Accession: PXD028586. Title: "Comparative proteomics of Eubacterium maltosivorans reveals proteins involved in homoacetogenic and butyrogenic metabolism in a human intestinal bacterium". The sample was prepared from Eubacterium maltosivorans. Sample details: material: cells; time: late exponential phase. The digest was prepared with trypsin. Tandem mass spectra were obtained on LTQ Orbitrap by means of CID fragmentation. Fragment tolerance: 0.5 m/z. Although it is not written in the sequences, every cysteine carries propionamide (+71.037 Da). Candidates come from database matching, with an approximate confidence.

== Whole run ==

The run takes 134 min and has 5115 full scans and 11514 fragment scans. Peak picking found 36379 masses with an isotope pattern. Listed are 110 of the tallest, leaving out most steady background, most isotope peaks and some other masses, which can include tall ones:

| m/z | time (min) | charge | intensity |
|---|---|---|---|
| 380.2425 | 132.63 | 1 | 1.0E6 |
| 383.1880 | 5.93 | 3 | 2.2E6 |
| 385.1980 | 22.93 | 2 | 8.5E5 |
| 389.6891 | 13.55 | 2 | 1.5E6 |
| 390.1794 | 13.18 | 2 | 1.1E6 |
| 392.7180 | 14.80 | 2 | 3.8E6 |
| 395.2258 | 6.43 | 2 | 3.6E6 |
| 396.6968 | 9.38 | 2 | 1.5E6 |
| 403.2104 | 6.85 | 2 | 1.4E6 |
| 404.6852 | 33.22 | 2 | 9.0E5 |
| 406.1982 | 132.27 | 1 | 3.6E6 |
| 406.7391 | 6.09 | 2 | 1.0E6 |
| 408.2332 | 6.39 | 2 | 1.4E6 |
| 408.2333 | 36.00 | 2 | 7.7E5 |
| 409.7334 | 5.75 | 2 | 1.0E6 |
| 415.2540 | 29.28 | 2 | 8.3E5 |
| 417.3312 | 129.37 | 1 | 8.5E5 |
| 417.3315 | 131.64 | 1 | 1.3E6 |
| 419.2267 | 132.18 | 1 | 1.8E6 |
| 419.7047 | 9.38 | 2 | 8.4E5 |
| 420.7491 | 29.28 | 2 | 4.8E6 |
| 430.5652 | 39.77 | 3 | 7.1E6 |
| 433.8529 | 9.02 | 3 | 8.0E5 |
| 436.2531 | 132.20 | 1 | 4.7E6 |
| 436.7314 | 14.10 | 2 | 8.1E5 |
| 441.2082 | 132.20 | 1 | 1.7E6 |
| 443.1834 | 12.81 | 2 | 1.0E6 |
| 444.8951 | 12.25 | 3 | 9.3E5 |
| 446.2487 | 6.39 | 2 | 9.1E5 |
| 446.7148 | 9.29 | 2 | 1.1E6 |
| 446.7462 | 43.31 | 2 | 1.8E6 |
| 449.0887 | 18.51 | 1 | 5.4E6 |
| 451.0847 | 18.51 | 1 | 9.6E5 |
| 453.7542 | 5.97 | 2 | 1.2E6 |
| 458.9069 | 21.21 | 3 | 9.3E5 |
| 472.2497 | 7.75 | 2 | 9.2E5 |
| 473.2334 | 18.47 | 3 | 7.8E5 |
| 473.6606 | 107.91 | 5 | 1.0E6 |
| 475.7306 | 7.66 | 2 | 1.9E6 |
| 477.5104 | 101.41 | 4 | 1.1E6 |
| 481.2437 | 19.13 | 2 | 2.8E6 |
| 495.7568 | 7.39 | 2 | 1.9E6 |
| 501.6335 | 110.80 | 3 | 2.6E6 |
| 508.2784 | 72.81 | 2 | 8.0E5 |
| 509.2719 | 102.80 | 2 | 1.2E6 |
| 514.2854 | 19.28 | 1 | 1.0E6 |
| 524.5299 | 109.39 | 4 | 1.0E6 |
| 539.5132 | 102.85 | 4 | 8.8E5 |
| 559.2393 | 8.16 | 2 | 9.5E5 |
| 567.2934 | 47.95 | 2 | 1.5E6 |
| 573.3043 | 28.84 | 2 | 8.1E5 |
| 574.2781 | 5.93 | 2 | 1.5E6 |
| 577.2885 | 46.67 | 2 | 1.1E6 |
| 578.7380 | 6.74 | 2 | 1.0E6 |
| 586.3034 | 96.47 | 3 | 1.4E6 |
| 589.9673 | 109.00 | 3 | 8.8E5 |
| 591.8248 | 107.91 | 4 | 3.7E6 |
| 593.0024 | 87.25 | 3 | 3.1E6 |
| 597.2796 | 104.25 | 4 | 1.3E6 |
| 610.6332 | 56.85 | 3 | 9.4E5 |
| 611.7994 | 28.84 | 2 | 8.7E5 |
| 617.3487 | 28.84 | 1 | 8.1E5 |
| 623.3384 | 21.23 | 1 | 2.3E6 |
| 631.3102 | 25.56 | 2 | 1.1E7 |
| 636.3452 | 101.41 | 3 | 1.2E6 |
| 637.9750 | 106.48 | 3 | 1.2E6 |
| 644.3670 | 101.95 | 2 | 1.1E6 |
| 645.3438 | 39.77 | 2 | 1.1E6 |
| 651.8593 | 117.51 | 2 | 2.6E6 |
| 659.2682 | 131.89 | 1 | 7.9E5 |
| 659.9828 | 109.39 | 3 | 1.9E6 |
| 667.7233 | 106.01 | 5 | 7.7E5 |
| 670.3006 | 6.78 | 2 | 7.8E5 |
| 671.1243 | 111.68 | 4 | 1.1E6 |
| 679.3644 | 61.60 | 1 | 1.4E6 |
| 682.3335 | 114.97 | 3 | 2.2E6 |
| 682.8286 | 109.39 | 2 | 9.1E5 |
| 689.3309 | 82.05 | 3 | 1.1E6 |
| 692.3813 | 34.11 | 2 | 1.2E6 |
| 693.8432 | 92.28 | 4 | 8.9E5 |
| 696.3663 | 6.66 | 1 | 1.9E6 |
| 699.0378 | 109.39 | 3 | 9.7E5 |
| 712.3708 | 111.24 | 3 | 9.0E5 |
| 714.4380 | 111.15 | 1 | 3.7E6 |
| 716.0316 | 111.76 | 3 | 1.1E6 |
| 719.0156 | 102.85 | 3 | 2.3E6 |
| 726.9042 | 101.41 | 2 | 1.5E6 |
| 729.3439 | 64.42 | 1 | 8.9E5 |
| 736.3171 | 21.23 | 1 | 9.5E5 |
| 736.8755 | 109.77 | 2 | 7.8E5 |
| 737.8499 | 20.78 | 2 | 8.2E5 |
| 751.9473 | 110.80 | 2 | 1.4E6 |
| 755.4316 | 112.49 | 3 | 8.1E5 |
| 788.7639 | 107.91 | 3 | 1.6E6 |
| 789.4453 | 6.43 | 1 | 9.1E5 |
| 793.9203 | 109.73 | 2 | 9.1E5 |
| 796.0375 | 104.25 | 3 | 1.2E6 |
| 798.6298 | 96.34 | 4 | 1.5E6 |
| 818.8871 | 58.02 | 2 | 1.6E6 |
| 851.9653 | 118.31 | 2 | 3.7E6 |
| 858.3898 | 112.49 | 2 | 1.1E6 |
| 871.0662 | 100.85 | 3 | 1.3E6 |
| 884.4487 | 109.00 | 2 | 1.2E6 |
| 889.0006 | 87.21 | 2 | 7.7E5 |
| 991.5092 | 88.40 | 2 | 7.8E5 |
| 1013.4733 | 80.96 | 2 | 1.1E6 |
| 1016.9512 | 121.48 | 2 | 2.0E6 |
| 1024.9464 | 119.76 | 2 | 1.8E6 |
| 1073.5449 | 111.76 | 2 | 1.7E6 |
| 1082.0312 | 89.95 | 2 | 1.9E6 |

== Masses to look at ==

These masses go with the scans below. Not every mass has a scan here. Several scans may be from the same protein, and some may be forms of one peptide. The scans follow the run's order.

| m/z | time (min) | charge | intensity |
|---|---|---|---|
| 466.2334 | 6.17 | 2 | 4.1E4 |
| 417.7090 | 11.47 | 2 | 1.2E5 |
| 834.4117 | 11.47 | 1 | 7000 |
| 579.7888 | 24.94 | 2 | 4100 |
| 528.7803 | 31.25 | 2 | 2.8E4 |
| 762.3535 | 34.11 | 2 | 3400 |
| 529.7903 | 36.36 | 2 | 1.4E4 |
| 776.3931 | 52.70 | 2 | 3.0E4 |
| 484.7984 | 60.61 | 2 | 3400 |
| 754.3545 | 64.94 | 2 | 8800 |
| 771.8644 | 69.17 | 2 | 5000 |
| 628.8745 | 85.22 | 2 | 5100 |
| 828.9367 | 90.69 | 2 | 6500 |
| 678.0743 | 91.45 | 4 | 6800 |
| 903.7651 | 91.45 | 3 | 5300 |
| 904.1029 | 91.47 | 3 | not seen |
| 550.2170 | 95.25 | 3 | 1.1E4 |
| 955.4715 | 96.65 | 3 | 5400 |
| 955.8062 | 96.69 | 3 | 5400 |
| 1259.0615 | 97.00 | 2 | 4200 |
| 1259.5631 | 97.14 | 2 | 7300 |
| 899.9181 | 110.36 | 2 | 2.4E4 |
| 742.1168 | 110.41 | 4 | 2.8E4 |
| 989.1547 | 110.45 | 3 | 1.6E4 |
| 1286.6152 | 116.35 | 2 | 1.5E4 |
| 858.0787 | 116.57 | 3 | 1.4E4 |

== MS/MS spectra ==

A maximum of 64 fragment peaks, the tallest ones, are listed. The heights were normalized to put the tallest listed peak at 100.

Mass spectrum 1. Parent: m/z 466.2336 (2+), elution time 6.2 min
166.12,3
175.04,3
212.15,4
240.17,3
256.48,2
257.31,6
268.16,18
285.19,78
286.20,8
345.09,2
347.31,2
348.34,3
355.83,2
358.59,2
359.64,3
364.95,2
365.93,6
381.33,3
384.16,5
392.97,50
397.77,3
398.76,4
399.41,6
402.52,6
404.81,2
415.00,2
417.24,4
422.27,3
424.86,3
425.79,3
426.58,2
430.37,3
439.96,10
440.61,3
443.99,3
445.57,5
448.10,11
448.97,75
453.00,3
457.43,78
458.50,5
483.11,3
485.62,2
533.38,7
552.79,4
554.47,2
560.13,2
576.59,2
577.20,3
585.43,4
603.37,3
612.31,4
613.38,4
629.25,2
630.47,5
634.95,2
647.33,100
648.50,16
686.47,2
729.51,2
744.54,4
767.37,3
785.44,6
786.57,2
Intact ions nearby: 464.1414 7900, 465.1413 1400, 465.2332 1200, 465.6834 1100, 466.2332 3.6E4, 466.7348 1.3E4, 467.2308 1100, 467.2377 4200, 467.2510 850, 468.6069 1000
Sequence: FHNGETVK
Probability: 98%
Alternative assignments: none close
Assigned peaks: a(2) 257.31; b(2)-NH3 268.16; b(2) 285.19; y(3) 347.31; b(3)-H2O 381.33; y(7)++ 392.97; p-H2O++ 457.43; y(5) 533.38; b(5) 585.43; y(6) 647.33; y(6) isotope 648.50; b(6) 686.47; b(7) 785.44; b(7) isotope 786.57

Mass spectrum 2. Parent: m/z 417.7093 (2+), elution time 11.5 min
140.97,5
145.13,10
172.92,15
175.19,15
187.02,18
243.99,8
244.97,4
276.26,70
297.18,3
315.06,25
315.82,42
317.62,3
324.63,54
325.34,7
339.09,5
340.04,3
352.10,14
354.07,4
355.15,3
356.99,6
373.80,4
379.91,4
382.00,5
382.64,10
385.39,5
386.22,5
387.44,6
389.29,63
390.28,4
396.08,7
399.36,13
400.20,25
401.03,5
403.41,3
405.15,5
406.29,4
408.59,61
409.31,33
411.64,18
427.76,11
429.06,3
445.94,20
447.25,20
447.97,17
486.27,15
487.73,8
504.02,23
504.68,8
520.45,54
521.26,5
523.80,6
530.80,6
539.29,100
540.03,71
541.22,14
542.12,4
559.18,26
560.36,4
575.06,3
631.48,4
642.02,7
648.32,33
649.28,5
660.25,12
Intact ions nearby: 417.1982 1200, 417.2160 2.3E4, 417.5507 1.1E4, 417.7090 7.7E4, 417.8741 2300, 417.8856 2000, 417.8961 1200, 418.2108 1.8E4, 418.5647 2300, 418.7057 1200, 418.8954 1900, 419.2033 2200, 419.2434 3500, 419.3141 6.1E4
Sequence: ADQMITR
Probability: 99%
Alternative assignments: none close
Assigned peaks: y(1) 175.19; b(2) 187.02; y(2) 276.26; b(3)-H2O 297.18; b(3) 315.06; y(5)++ 324.63; y(3) 389.29; y(3) isotope 390.28; p-H2O++ 408.59; b(4)-NH3 429.06; y(4) 520.45; y(4) isotope 521.26; b(5) 559.18; b(5) isotope 560.36; y(5) 648.32; y(5) isotope 649.28; b(6) 660.25

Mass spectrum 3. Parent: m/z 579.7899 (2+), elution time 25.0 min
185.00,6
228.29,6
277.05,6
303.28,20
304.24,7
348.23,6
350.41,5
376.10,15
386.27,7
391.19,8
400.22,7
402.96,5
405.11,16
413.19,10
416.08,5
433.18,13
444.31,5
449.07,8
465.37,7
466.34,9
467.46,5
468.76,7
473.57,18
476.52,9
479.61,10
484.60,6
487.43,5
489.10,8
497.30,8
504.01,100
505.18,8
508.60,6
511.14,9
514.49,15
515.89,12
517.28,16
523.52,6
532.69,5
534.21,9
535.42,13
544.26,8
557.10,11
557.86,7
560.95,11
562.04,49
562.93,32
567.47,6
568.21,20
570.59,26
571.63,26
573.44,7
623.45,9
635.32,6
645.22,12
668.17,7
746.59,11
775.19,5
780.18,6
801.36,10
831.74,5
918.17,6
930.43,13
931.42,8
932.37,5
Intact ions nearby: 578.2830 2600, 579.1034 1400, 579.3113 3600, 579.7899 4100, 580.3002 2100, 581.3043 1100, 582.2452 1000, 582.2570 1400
Sequence: INNADDIVER
Probability: 65%
Alternative assignments: none close
Assigned peaks: b(2) 228.29; y(3)-NH3 386.27; b(4) 413.19; y(8)++ 466.34; b(5)-NH3 511.14; p-H2O++ 570.59; y(6) 746.59

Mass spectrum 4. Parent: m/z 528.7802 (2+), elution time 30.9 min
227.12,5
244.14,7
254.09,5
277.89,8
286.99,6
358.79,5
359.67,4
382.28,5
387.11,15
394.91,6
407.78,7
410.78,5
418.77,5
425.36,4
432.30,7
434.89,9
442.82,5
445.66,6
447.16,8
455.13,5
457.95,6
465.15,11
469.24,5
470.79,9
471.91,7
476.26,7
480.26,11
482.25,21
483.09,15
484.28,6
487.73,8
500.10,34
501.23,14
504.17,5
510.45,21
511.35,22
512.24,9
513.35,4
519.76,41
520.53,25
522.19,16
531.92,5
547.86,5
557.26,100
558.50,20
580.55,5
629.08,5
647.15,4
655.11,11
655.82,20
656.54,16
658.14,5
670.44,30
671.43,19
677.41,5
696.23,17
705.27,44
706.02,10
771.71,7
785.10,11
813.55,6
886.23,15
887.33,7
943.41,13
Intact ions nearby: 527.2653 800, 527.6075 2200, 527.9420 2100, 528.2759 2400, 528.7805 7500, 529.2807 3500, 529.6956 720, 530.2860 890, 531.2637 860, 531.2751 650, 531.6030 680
Sequence: LGDTLPSEPK
Probability: 99%
Alternative assignments: none close
Assigned peaks: y(2)-NH3 227.12; y(2) 244.14; b(4) 387.11; b(5)-H2O 482.25; b(5) 500.10; b(5) isotope 501.23; p-H2O++ 519.76; y(5) 557.26; y(6) 670.44; y(8) 886.23; y(8) isotope 887.33; y(9) 943.41

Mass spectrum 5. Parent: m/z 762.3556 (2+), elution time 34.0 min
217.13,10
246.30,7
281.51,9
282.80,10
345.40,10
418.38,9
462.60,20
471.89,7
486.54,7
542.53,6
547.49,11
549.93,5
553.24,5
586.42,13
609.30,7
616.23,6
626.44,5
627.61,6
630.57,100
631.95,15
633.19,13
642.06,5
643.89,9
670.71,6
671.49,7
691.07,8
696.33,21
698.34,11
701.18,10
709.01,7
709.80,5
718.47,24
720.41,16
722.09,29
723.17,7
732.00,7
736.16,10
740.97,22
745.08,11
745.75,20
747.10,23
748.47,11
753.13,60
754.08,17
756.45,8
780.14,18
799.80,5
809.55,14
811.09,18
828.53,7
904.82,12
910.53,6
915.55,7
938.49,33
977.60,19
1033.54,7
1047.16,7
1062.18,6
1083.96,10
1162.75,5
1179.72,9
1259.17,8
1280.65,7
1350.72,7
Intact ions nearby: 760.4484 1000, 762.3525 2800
Sequence: NETQIELSM(ox)TDAR
Probability: 99%
Alternative assignments: none close
Assigned peaks: y(2) 246.30; b(3) 345.40; b(5) 586.42; y(5) 609.30; y(6) 696.33; b(6)-NH3 698.34; p-H2O++ 753.13; y(7) 809.55; b(7) 828.53; b(8) 915.55; y(8) 938.49; y(9)-H2O 1033.54; y(10)-NH3 1162.75; y(10) 1179.72; y(11) 1280.65

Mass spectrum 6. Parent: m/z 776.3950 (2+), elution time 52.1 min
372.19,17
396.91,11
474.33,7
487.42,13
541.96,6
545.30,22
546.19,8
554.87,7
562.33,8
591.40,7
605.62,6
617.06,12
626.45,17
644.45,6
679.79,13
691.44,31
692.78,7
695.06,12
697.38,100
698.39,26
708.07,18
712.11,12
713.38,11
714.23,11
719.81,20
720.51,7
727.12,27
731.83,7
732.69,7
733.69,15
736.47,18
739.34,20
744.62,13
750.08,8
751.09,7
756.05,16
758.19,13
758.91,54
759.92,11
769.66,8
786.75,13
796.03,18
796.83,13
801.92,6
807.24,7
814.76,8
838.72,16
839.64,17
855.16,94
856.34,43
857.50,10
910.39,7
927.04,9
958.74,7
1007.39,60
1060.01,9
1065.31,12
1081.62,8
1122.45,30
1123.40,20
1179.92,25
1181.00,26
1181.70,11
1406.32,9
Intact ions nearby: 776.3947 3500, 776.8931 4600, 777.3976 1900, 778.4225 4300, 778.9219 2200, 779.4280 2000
Sequence: VAMQDPNVPIDPQK
Probability: 99%
Alternative assignments: none close
Assigned peaks: y(3) 372.19; b(5) 545.30; b(5) isotope 546.19; y(12)++ 691.44; y(6) 697.38; y(6) isotope 698.39; b(7) 756.05; b(8) 855.16; b(8) isotope 856.34; y(8) 910.39; y(9) 1007.39; b(10) 1065.31; y(10) 1122.45; y(10) isotope 1123.40

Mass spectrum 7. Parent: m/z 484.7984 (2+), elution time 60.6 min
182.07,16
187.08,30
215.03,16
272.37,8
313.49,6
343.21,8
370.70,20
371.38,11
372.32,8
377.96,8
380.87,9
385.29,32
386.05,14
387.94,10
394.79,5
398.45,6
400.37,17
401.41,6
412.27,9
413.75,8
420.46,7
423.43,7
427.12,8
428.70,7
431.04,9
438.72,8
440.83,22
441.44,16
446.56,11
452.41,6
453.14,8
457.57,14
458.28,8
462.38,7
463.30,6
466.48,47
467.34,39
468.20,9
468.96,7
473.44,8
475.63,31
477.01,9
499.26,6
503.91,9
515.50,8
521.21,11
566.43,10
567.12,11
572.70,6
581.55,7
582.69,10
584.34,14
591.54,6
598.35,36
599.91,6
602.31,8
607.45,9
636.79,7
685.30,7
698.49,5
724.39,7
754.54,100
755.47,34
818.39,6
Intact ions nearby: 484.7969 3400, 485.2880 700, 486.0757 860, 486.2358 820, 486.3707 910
Sequence: TLGVNVPIR
Probability: 90%
Alternative assignments: none close
Assigned peaks: a(2) 187.08; b(2) 215.03; a(4) 343.21; b(4) 371.38; y(3) 385.29; p-H2O++ 475.63; b(6)-H2O 566.43; b(6) 584.34; y(5) 598.35; y(7) 754.54; y(7) isotope 755.47

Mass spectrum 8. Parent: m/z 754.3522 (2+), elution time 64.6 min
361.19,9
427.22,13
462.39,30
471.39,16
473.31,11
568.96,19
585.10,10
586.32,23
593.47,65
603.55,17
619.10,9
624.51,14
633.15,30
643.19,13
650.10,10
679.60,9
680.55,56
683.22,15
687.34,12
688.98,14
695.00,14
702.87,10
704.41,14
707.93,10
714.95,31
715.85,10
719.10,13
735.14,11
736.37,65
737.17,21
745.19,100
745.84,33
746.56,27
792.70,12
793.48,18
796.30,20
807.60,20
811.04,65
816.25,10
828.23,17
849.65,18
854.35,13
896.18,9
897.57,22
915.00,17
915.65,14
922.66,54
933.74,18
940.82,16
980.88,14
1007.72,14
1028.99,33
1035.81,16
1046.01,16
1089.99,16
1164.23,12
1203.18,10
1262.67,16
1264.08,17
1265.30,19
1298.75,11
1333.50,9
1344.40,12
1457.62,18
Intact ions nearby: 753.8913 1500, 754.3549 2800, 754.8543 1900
Compared with scan 5, this peptide measures about 16.01 Da lighter. The peaks in common include that scan's b(5) and b(8). Moved by the same mass: scan 5's y(5) to 593.47, y(6) to 680.55, y(7) to 793.48, y(8) to 922.66.
Sequence: NETQIELSMTDAR
Probability: 99%
Alternative assignments: none close
Assigned peaks: y(3) 361.19; y(4) 462.39; b(4) 473.31; b(5) 586.32; y(5) 593.47; y(11)++ 633.15; y(6) 680.55; p-H2O++ 745.19; y(7) 793.48; b(8)-H2O 897.57; b(8) 915.65; y(8) 922.66; y(9) 1035.81; b(11) 1262.67

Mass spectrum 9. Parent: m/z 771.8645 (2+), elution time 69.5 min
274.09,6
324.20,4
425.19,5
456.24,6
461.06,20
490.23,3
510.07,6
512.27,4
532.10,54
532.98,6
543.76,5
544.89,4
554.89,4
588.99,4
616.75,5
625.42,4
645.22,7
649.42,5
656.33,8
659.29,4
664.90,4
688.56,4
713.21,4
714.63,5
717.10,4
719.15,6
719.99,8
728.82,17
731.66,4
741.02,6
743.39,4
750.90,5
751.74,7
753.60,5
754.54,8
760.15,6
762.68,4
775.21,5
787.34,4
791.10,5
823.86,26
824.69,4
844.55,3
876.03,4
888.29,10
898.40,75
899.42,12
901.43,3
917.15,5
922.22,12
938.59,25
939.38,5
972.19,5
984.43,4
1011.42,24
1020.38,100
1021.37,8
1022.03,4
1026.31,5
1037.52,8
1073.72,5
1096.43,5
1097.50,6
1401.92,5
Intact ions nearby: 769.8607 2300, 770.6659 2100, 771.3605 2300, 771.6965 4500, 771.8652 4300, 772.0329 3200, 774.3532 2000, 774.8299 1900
Sequence: (pyro)-QDYAAIPICHETK
Probability: 90%
Alternative assignments: none close
Assigned peaks: b(4) 461.06; b(5) 532.10; b(5) isotope 532.98; b(6) 645.22; y(7) 898.40; y(7) isotope 899.42; y(8) 1011.42

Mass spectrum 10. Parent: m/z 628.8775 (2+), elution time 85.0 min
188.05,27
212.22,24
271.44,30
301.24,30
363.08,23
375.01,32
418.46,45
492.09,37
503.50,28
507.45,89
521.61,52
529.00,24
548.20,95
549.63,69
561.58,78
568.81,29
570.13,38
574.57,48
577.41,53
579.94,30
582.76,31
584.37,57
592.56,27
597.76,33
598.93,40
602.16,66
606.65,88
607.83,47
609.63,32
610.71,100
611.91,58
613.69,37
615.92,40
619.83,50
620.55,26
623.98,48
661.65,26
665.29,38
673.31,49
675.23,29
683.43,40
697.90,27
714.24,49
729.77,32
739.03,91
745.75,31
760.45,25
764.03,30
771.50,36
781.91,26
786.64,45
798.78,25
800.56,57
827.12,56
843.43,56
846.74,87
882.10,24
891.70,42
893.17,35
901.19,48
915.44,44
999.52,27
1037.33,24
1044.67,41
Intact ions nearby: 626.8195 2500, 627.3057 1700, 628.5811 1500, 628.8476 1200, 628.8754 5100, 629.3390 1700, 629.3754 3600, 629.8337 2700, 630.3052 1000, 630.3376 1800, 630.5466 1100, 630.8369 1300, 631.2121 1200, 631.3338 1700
Sequence: VIEEIVINTVK
Probability: 90%
Alternative assignments: none close
Assigned peaks: y(5) 574.57; b(5) 584.37; p-H2O++ 619.83; y(6) 673.31; b(6) 683.43; y(7) 786.64; y(8) 915.44; y(9) 1044.67

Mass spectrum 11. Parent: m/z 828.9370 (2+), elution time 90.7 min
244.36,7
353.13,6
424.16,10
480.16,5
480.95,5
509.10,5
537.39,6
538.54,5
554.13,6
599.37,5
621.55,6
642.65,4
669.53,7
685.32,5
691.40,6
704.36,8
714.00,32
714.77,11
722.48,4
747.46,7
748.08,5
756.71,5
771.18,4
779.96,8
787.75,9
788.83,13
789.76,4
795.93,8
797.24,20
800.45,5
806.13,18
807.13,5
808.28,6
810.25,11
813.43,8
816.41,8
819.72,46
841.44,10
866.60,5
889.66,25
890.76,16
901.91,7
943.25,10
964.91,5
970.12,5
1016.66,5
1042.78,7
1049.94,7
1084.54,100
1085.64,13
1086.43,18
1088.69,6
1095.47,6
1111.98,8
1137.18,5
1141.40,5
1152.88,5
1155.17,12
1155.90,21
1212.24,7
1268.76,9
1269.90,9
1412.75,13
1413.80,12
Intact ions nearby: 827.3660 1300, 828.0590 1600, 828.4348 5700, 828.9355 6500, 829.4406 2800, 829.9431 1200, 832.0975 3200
Sequence: NDGTLAPELIKEMPK as its M+1 isotope
Probability: 98%
Alternative assignments: none close
Assigned peaks: y(2) 244.36; b(6)-H2O 554.13; b(7) 669.53; y(12)++ 685.32; y(13)++ 714.00; p-H2O++ 819.72; y(7)-NH3 841.44; y(9) 1084.54; y(9) isotope 1085.64; y(10) 1155.90; y(11) 1268.76; b(13) 1412.75; b(13) isotope 1413.80

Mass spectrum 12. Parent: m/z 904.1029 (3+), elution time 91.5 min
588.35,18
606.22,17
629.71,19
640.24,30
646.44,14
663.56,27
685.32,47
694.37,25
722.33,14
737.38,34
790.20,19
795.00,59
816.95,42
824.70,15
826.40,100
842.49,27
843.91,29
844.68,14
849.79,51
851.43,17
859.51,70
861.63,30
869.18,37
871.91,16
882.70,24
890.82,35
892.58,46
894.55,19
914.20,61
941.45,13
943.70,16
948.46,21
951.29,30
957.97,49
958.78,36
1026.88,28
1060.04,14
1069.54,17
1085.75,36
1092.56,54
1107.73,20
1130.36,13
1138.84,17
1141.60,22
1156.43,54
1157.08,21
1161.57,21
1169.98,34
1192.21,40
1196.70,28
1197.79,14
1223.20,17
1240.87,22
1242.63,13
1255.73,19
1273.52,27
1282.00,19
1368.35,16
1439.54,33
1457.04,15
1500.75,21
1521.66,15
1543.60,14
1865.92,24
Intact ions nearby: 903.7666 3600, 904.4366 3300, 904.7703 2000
Sequence: YAYEMHIDTDEANAAGLKNNDILK as its M+1 isotope
Probability: 75%
Alternative assignments: YAYEMHIDTDEAN(deam)AAGLKNNDILK (prob. 10%)
Assigned peaks for the leading candidate: b(5)-H2O 640.24; y(16)++ 843.91; y(23)+++ 849.79; y(18)++ 957.97; y(19)++ 1026.88; y(10) 1085.75; y(21)++ or y(11) 1156.43; b(23)++ 1282.00; b(11) 1368.35; b(12) 1439.54; b(17) 1865.92

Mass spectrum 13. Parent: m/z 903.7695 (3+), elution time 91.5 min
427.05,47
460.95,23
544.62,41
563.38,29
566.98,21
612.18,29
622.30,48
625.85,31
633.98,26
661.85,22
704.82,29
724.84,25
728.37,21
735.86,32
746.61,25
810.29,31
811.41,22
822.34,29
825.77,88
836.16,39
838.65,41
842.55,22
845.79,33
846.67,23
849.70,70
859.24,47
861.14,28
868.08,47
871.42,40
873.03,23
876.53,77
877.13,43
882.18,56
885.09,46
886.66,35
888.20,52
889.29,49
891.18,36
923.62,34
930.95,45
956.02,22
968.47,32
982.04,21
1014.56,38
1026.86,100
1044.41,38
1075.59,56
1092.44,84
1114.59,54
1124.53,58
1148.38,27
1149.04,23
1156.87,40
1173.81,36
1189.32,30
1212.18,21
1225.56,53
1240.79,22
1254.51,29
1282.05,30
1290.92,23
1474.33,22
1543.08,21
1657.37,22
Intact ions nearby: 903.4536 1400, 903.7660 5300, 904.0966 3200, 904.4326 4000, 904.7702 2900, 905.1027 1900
Sequence: YAYEMHIDTDEANAAGLKNNDILK
Probability: 90%
Alternative assignments: none close
Assigned peaks: y(20)+++ 728.37; y(14)++ 735.86; y(22)+++ 825.77; y(23)+++ 849.70; b(16)++ 877.13; y(9) 1014.56; y(19)++ 1026.86; y(20)++ 1092.44; b(9) 1124.53; y(21)++ or y(11) 1156.87; b(22)++ 1225.56; b(23)++ 1282.05

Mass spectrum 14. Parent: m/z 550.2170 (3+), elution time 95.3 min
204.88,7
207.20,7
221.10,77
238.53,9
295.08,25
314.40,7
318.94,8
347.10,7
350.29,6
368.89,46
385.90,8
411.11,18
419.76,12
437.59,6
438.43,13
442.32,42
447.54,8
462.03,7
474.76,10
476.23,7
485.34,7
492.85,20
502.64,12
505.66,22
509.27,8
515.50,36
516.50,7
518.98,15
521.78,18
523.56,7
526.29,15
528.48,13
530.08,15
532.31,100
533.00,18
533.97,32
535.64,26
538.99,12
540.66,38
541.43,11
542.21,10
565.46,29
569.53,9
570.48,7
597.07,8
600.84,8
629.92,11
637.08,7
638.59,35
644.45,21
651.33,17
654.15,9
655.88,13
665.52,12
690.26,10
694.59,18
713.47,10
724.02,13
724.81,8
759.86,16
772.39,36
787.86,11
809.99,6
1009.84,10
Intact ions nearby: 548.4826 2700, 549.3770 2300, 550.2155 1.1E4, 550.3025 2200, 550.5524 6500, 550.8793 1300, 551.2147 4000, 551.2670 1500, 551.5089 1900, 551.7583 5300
Sequence: not identified

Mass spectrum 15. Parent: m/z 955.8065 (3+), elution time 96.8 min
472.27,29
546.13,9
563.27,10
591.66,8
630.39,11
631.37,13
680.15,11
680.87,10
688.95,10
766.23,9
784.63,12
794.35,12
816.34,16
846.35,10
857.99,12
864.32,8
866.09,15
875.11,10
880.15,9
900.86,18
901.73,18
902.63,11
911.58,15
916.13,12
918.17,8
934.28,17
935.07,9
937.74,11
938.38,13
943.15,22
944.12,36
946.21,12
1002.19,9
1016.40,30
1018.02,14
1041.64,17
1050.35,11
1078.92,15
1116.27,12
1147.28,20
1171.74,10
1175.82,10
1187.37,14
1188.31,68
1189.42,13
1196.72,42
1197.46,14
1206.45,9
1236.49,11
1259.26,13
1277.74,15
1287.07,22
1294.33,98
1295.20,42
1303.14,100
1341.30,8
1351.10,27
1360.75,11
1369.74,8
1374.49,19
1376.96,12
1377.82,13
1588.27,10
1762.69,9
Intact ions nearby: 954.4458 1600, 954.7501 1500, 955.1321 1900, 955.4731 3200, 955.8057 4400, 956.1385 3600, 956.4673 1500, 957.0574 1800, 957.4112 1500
Sequence: QYTTSSDKPVVAVLDSGVDYEHPDLK as its M+2 isotope
Probability: 99%
Alternative assignments: none close
Assigned peaks: y(4) 472.27; b(5)-H2O 563.27; y(11)++ or b(12)-H2O++ 630.39; b(13)++ 688.95; b(7)-NH3 766.23; b(16)++ 846.35; b(17)-H2O++ 866.09; b(17)++ 875.11; y(7) 901.73; y(7) isotope 902.63; b(8) 911.58; y(8) 1016.40; b(22)++ 1196.72; b(11) 1206.45; y(23)++ or b(23)-H2O++ 1236.49; b(12) 1277.74; y(24)++ 1287.07; y(12) 1374.49

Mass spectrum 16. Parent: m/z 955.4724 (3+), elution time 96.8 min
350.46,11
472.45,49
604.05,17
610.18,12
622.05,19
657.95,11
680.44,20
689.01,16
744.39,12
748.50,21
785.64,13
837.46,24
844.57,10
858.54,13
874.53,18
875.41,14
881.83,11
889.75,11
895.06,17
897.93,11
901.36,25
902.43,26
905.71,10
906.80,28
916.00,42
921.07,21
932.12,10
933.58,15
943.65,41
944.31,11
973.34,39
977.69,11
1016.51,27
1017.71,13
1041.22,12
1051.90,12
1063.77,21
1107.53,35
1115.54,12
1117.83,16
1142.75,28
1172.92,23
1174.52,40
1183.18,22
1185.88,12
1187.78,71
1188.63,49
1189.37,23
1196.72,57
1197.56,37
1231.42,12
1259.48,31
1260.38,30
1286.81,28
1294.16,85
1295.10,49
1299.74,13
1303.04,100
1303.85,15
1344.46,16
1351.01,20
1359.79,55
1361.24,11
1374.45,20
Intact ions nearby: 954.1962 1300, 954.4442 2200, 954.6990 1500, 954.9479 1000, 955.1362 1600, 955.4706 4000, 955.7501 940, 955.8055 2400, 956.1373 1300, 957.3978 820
Sequence: QYTTSSDKPVVAVLDSGVDYEHPDLK as its M+1 isotope
Probability: 98%
Alternative assignments: none close
Assigned peaks: y(4) 472.45; b(11)++ 604.05; b(13)++ 689.01; y(13)++ 744.39; b(16)-H2O++ 837.46; y(7) 901.36; y(8) 1016.51; y(8) isotope 1017.71; y(19)++ 1041.22; b(20)++ 1063.77; b(10) 1107.53; y(9) 1115.54; y(22)++ 1185.88; b(22)-H2O++ 1187.78; b(22)++ 1196.72; y(11) 1259.48; y(11) isotope 1260.38; y(24)++ 1286.81; b(24)++ 1303.04; y(12) 1374.45

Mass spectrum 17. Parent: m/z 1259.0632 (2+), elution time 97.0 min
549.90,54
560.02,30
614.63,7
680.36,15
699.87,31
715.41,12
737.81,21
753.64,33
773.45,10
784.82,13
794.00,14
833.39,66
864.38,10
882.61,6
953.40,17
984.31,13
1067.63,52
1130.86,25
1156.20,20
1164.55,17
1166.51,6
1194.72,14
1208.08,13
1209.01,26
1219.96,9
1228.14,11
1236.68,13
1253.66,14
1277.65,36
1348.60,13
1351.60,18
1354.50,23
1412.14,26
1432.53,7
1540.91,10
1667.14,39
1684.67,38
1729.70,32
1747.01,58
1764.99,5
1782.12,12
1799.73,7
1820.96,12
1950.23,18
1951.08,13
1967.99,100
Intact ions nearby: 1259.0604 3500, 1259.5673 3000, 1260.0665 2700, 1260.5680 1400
Sequence: IGTYDPADGSWTSVNAEGFSGTER
Probability: 90%
Alternative assignments: none close
Assigned peaks: y(7) 753.64; b(8) 833.39; y(8)-H2O 864.38; y(8) 882.61; y(9) 953.40; y(19)++ 984.31; y(10) 1067.63; y(11) 1166.51; y(12)-NH3 or a(12) 1236.68; y(12) 1253.66; b(13) 1351.60; y(13) 1354.50; b(14)-H2O 1432.53; y(14) 1540.91; y(16) 1684.67; b(17) 1764.99; y(17) 1799.73; y(19) 1967.99

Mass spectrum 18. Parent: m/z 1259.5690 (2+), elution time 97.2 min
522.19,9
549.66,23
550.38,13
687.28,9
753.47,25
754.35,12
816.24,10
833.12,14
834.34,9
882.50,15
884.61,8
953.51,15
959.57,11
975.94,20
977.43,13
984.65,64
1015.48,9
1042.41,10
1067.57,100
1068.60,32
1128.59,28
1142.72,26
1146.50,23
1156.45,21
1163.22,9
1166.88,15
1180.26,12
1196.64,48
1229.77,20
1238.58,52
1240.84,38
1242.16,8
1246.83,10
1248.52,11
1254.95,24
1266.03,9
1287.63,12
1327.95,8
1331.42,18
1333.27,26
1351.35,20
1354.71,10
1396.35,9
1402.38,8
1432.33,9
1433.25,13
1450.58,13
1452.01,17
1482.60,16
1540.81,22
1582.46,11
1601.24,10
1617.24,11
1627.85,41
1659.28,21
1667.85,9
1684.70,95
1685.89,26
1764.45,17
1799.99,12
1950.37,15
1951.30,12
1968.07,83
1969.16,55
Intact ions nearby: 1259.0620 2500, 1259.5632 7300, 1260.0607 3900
Sequence: IGTYDPADGSWTSVNAEGFSGTER as its M+1 isotope
Probability: 99%
Alternative assignments: none close
Assigned peaks: b(5) 550.38; y(7) 753.47; y(7) isotope 754.35; y(8) 882.50; y(9) 953.51; b(10)-H2O 959.57; b(10) 977.43; y(19)++ 984.65; y(10) 1067.57; y(10) isotope 1068.60; y(11) 1166.88; y(13) 1354.71; b(14) 1450.58; y(14) 1540.81; y(15) 1627.85; y(16)-NH3 1667.85; y(16) 1684.70; y(16) isotope 1685.89; y(17) 1799.99; y(19) 1968.07; y(19) isotope 1969.16

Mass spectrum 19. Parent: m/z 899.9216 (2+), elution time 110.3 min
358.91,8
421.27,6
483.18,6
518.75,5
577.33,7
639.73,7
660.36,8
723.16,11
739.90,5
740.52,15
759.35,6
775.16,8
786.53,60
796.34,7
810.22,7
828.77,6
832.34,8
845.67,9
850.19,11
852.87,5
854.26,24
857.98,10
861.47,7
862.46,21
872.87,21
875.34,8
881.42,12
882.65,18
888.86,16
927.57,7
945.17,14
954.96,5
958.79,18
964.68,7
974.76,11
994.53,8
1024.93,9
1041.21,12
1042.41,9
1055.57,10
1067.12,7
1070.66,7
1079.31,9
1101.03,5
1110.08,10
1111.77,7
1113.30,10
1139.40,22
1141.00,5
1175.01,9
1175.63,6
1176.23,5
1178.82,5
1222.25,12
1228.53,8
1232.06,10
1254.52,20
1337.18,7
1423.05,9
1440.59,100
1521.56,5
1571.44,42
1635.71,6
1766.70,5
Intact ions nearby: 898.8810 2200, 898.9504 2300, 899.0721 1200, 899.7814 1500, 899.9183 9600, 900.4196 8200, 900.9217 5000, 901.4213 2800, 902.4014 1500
Sequence: NIMWDDGLNYDTLTK
Probability: 99%
Alternative assignments: none close
Assigned peaks: b(3) 358.91; y(5) 577.33; b(5) 660.36; y(6)-NH3 723.16; y(6) 740.52; b(6) 775.16; y(13)++ 786.53; b(7) 832.34; y(7) 854.26; b(8) 945.17; b(9)-H2O 1041.21; y(10) 1139.40; b(10) 1222.25; y(11) 1254.52; b(11) 1337.18; y(12) 1440.59; y(13) 1571.44; b(14)-NH3 1635.71

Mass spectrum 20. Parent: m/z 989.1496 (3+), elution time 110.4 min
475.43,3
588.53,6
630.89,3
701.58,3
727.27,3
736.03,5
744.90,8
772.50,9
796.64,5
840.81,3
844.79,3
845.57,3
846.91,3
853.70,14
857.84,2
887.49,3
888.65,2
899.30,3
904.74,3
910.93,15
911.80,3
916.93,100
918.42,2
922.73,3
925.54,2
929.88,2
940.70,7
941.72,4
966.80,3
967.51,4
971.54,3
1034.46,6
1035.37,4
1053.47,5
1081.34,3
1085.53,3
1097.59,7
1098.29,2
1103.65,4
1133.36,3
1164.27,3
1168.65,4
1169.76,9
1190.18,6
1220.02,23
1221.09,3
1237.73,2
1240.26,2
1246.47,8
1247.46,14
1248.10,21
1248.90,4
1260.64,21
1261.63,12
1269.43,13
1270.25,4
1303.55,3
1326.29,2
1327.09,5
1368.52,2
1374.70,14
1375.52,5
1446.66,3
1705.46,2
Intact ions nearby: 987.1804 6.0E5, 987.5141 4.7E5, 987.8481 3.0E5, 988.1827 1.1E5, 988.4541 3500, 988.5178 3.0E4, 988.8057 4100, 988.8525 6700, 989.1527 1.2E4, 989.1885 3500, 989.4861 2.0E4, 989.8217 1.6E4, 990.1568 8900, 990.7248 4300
Sequence: FAPIVTMTHSSKYQNPEFDALLNEGR
Probability: 99%
Alternative assignments: none close
Assigned peaks: y(11)++ 630.89; y(7) 772.50; b(14)++ 796.64; b(15)++ 853.70; y(8) 887.49; y(24)+++ 916.93; b(10) 1085.53; b(19)++ 1097.59; y(19)++ 1103.65; y(21)++ 1220.02; b(22)++ 1246.47; y(11) 1260.64; y(11) isotope 1261.63; y(22)++ 1269.43; y(12) 1374.70; y(12) isotope 1375.52

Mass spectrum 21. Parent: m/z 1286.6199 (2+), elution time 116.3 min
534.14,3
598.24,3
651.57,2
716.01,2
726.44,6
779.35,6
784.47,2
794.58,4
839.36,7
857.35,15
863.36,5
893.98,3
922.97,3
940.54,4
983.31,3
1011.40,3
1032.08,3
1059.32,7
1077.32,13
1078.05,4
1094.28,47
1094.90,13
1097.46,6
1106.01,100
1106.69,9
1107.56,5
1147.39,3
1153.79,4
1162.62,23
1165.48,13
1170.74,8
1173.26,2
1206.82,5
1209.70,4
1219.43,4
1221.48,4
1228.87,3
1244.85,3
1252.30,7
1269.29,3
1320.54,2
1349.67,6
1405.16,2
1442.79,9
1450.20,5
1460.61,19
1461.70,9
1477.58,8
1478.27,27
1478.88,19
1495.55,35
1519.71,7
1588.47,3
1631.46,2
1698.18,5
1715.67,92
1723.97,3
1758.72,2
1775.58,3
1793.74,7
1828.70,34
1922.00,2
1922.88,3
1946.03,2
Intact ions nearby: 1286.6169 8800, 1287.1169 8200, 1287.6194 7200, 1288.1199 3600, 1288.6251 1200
Sequence: TFLPDGLIGYNESAPAFEYNPEK
Probability: 90%
Alternative assignments: none close
Assigned peaks: b(7)-H2O 726.44; y(6) 779.35; b(8)-H2O 839.36; b(8) 857.35; b(10)-H2O 1059.32; b(10) or y(9)-NH3 1077.32; y(9) 1094.28; y(20)++ 1106.01; y(10)-H2O 1147.39; y(21)++ 1162.62; y(10) 1165.48; b(12) 1320.54; b(14)-H2O 1460.61; b(14)-H2O isotope 1461.70; y(13)-H2O 1477.58; b(14) 1478.88; y(13) 1495.55; y(15) 1715.67; b(17) 1793.74; y(16) 1828.70

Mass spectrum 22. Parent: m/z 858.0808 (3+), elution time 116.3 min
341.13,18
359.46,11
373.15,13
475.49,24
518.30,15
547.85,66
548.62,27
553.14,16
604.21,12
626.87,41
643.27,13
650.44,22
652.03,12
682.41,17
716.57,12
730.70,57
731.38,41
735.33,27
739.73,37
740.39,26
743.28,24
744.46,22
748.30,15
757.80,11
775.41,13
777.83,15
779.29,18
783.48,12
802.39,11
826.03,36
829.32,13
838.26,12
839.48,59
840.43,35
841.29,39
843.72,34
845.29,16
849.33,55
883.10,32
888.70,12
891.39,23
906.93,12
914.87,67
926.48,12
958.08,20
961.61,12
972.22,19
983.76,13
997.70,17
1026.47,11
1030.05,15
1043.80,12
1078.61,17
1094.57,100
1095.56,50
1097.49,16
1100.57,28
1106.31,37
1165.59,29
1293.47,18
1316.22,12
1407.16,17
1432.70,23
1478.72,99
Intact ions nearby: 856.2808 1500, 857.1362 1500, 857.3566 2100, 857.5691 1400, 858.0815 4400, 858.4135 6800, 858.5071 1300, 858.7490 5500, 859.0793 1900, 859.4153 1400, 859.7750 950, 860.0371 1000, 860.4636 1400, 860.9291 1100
The same neutral mass as scan 21, at another charge and at about the same time. The peaks in common include that scan's b(14), y(6), y(9), y(10) and y(20)++.
Sequence: TFLPDGLIGYNESAPAFEYNPEK
Probability: 99%
Alternative assignments: none close
Assigned peaks: y(3) 373.15; y(9)++ 547.85; y(11)++ 626.87; y(5) 650.44; b(12)-H2O++ 652.03; b(14)++ 739.73; y(13)++ 748.30; y(6) 779.29; b(8)-H2O 839.48; b(8)-H2O isotope 840.43; b(17)-H2O++ 888.70; y(16)++ 914.87; y(7) 926.48; y(8) 997.70; b(19)++ 1043.80; y(9) 1094.57; y(9) isotope 1095.56; b(20)++ 1100.57; y(20)++ 1106.31; y(10) 1165.59; b(14) 1478.72

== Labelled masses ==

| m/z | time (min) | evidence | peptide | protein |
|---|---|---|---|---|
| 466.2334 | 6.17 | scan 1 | FHNGETVK | ABC transporter substrate-binding protein (A0A4P9C9G0) |
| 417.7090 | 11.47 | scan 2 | ADQMITR | ABC transporter substrate-binding protein (A0A4P9C9G0) |
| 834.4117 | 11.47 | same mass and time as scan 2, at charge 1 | ADQMITR | ABC transporter substrate-binding protein (A0A4P9C9G0) |
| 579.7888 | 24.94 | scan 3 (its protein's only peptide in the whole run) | INNADDIVER (uncertain) | Amidophosphoribosyltransferase (A0A2A5TA39), if the peptide is right (rests on one peptide) |
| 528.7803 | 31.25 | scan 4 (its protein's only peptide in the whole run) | LGDTLPSEPK | HTH gntR-type domain-containing protein (A0A4V1GMD5) (rests on one peptide) |
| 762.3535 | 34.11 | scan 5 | NETQIELSM(ox)TDAR | Phosphate propanoyltransferase (A0A4P9CAN2) |
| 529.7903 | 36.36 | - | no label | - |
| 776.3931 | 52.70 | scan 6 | VAMQDPNVPIDPQK | ABC transporter substrate-binding protein (A0A4P9C9G0) |
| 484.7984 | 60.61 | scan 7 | TLGVNVPIR | Phosphate propanoyltransferase (A0A4P9CAN2) |
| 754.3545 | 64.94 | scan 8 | NETQIELSMTDAR | Phosphate propanoyltransferase (A0A4P9CAN2) |
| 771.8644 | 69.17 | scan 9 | (pyro)-QDYAAIPICHETK | ABC transporter substrate-binding protein (A0A4P9C9G0) |
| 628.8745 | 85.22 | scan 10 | VIEEIVINTVK | Phosphate propanoyltransferase (A0A4P9CAN2) |
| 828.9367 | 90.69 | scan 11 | NDGTLAPELIKEMPK as its M+1 isotope | ABC transporter substrate-binding protein (A0A4P9C9G0) |
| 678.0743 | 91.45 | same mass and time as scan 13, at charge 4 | YAYEMHIDTDEANAAGLKNNDILK | Phosphate propanoyltransferase (A0A4P9CAN2) |
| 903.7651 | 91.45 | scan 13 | YAYEMHIDTDEANAAGLKNNDILK | Phosphate propanoyltransferase (A0A4P9CAN2) |
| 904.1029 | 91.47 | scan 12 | YAYEMHIDTDEANAAGLKNNDILK as its M+1 isotope (uncertain) | Phosphate propanoyltransferase (A0A4P9CAN2) |
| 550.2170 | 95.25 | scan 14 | no label | - |
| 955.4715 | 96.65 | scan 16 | QYTTSSDKPVVAVLDSGVDYEHPDLK as its M+1 isotope | Peptidase S8/S53 domain-containing protein (A0A4P9C783) |
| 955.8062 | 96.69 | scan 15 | QYTTSSDKPVVAVLDSGVDYEHPDLK as its M+2 isotope | Peptidase S8/S53 domain-containing protein (A0A4P9C783) |
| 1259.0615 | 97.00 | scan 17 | IGTYDPADGSWTSVNAEGFSGTER | Peptidase S8/S53 domain-containing protein (A0A4P9C783) |
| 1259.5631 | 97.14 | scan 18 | IGTYDPADGSWTSVNAEGFSGTER as its M+1 isotope | Peptidase S8/S53 domain-containing protein (A0A4P9C783) |
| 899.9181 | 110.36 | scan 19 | NIMWDDGLNYDTLTK | Peptidase S8/S53 domain-containing protein (A0A4P9C783) |
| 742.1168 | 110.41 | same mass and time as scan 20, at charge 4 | FAPIVTMTHSSKYQNPEFDALLNEGR | ABC transporter substrate-binding protein (A0A4P9C9G0) |
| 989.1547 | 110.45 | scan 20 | FAPIVTMTHSSKYQNPEFDALLNEGR | ABC transporter substrate-binding protein (A0A4P9C9G0) |
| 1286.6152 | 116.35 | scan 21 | TFLPDGLIGYNESAPAFEYNPEK | ABC transporter substrate-binding protein (A0A4P9C9G0) |
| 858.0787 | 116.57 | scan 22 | TFLPDGLIGYNESAPAFEYNPEK | ABC transporter substrate-binding protein (A0A4P9C9G0) |

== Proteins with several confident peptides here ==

- Scans 1, 2, 6, 9, 11, 20, 21 and 22: 7 peptides of ABC transporter substrate-binding protein (CPZ25_008150, A0A4P9C9G0). These scans cover residues 41-54, 76-90, 108-115, 332-354, 440-465 and 480-499 of its 526 residues.
- Scans 5, 7, 8, 10, 12 and 13: 4 peptides of Phosphate propanoyltransferase (CPZ25_010690, A0A4P9CAN2). These scans cover residues 8-18, 94-115 and 189-212 of its 219 residues.
- Scans 15, 16, 17, 18 and 19: 3 peptides of Peptidase S8/S53 domain-containing protein (CPZ25_008055, A0A4P9C783). These scans cover residues 181-221 and 904-927 of its 1205 residues.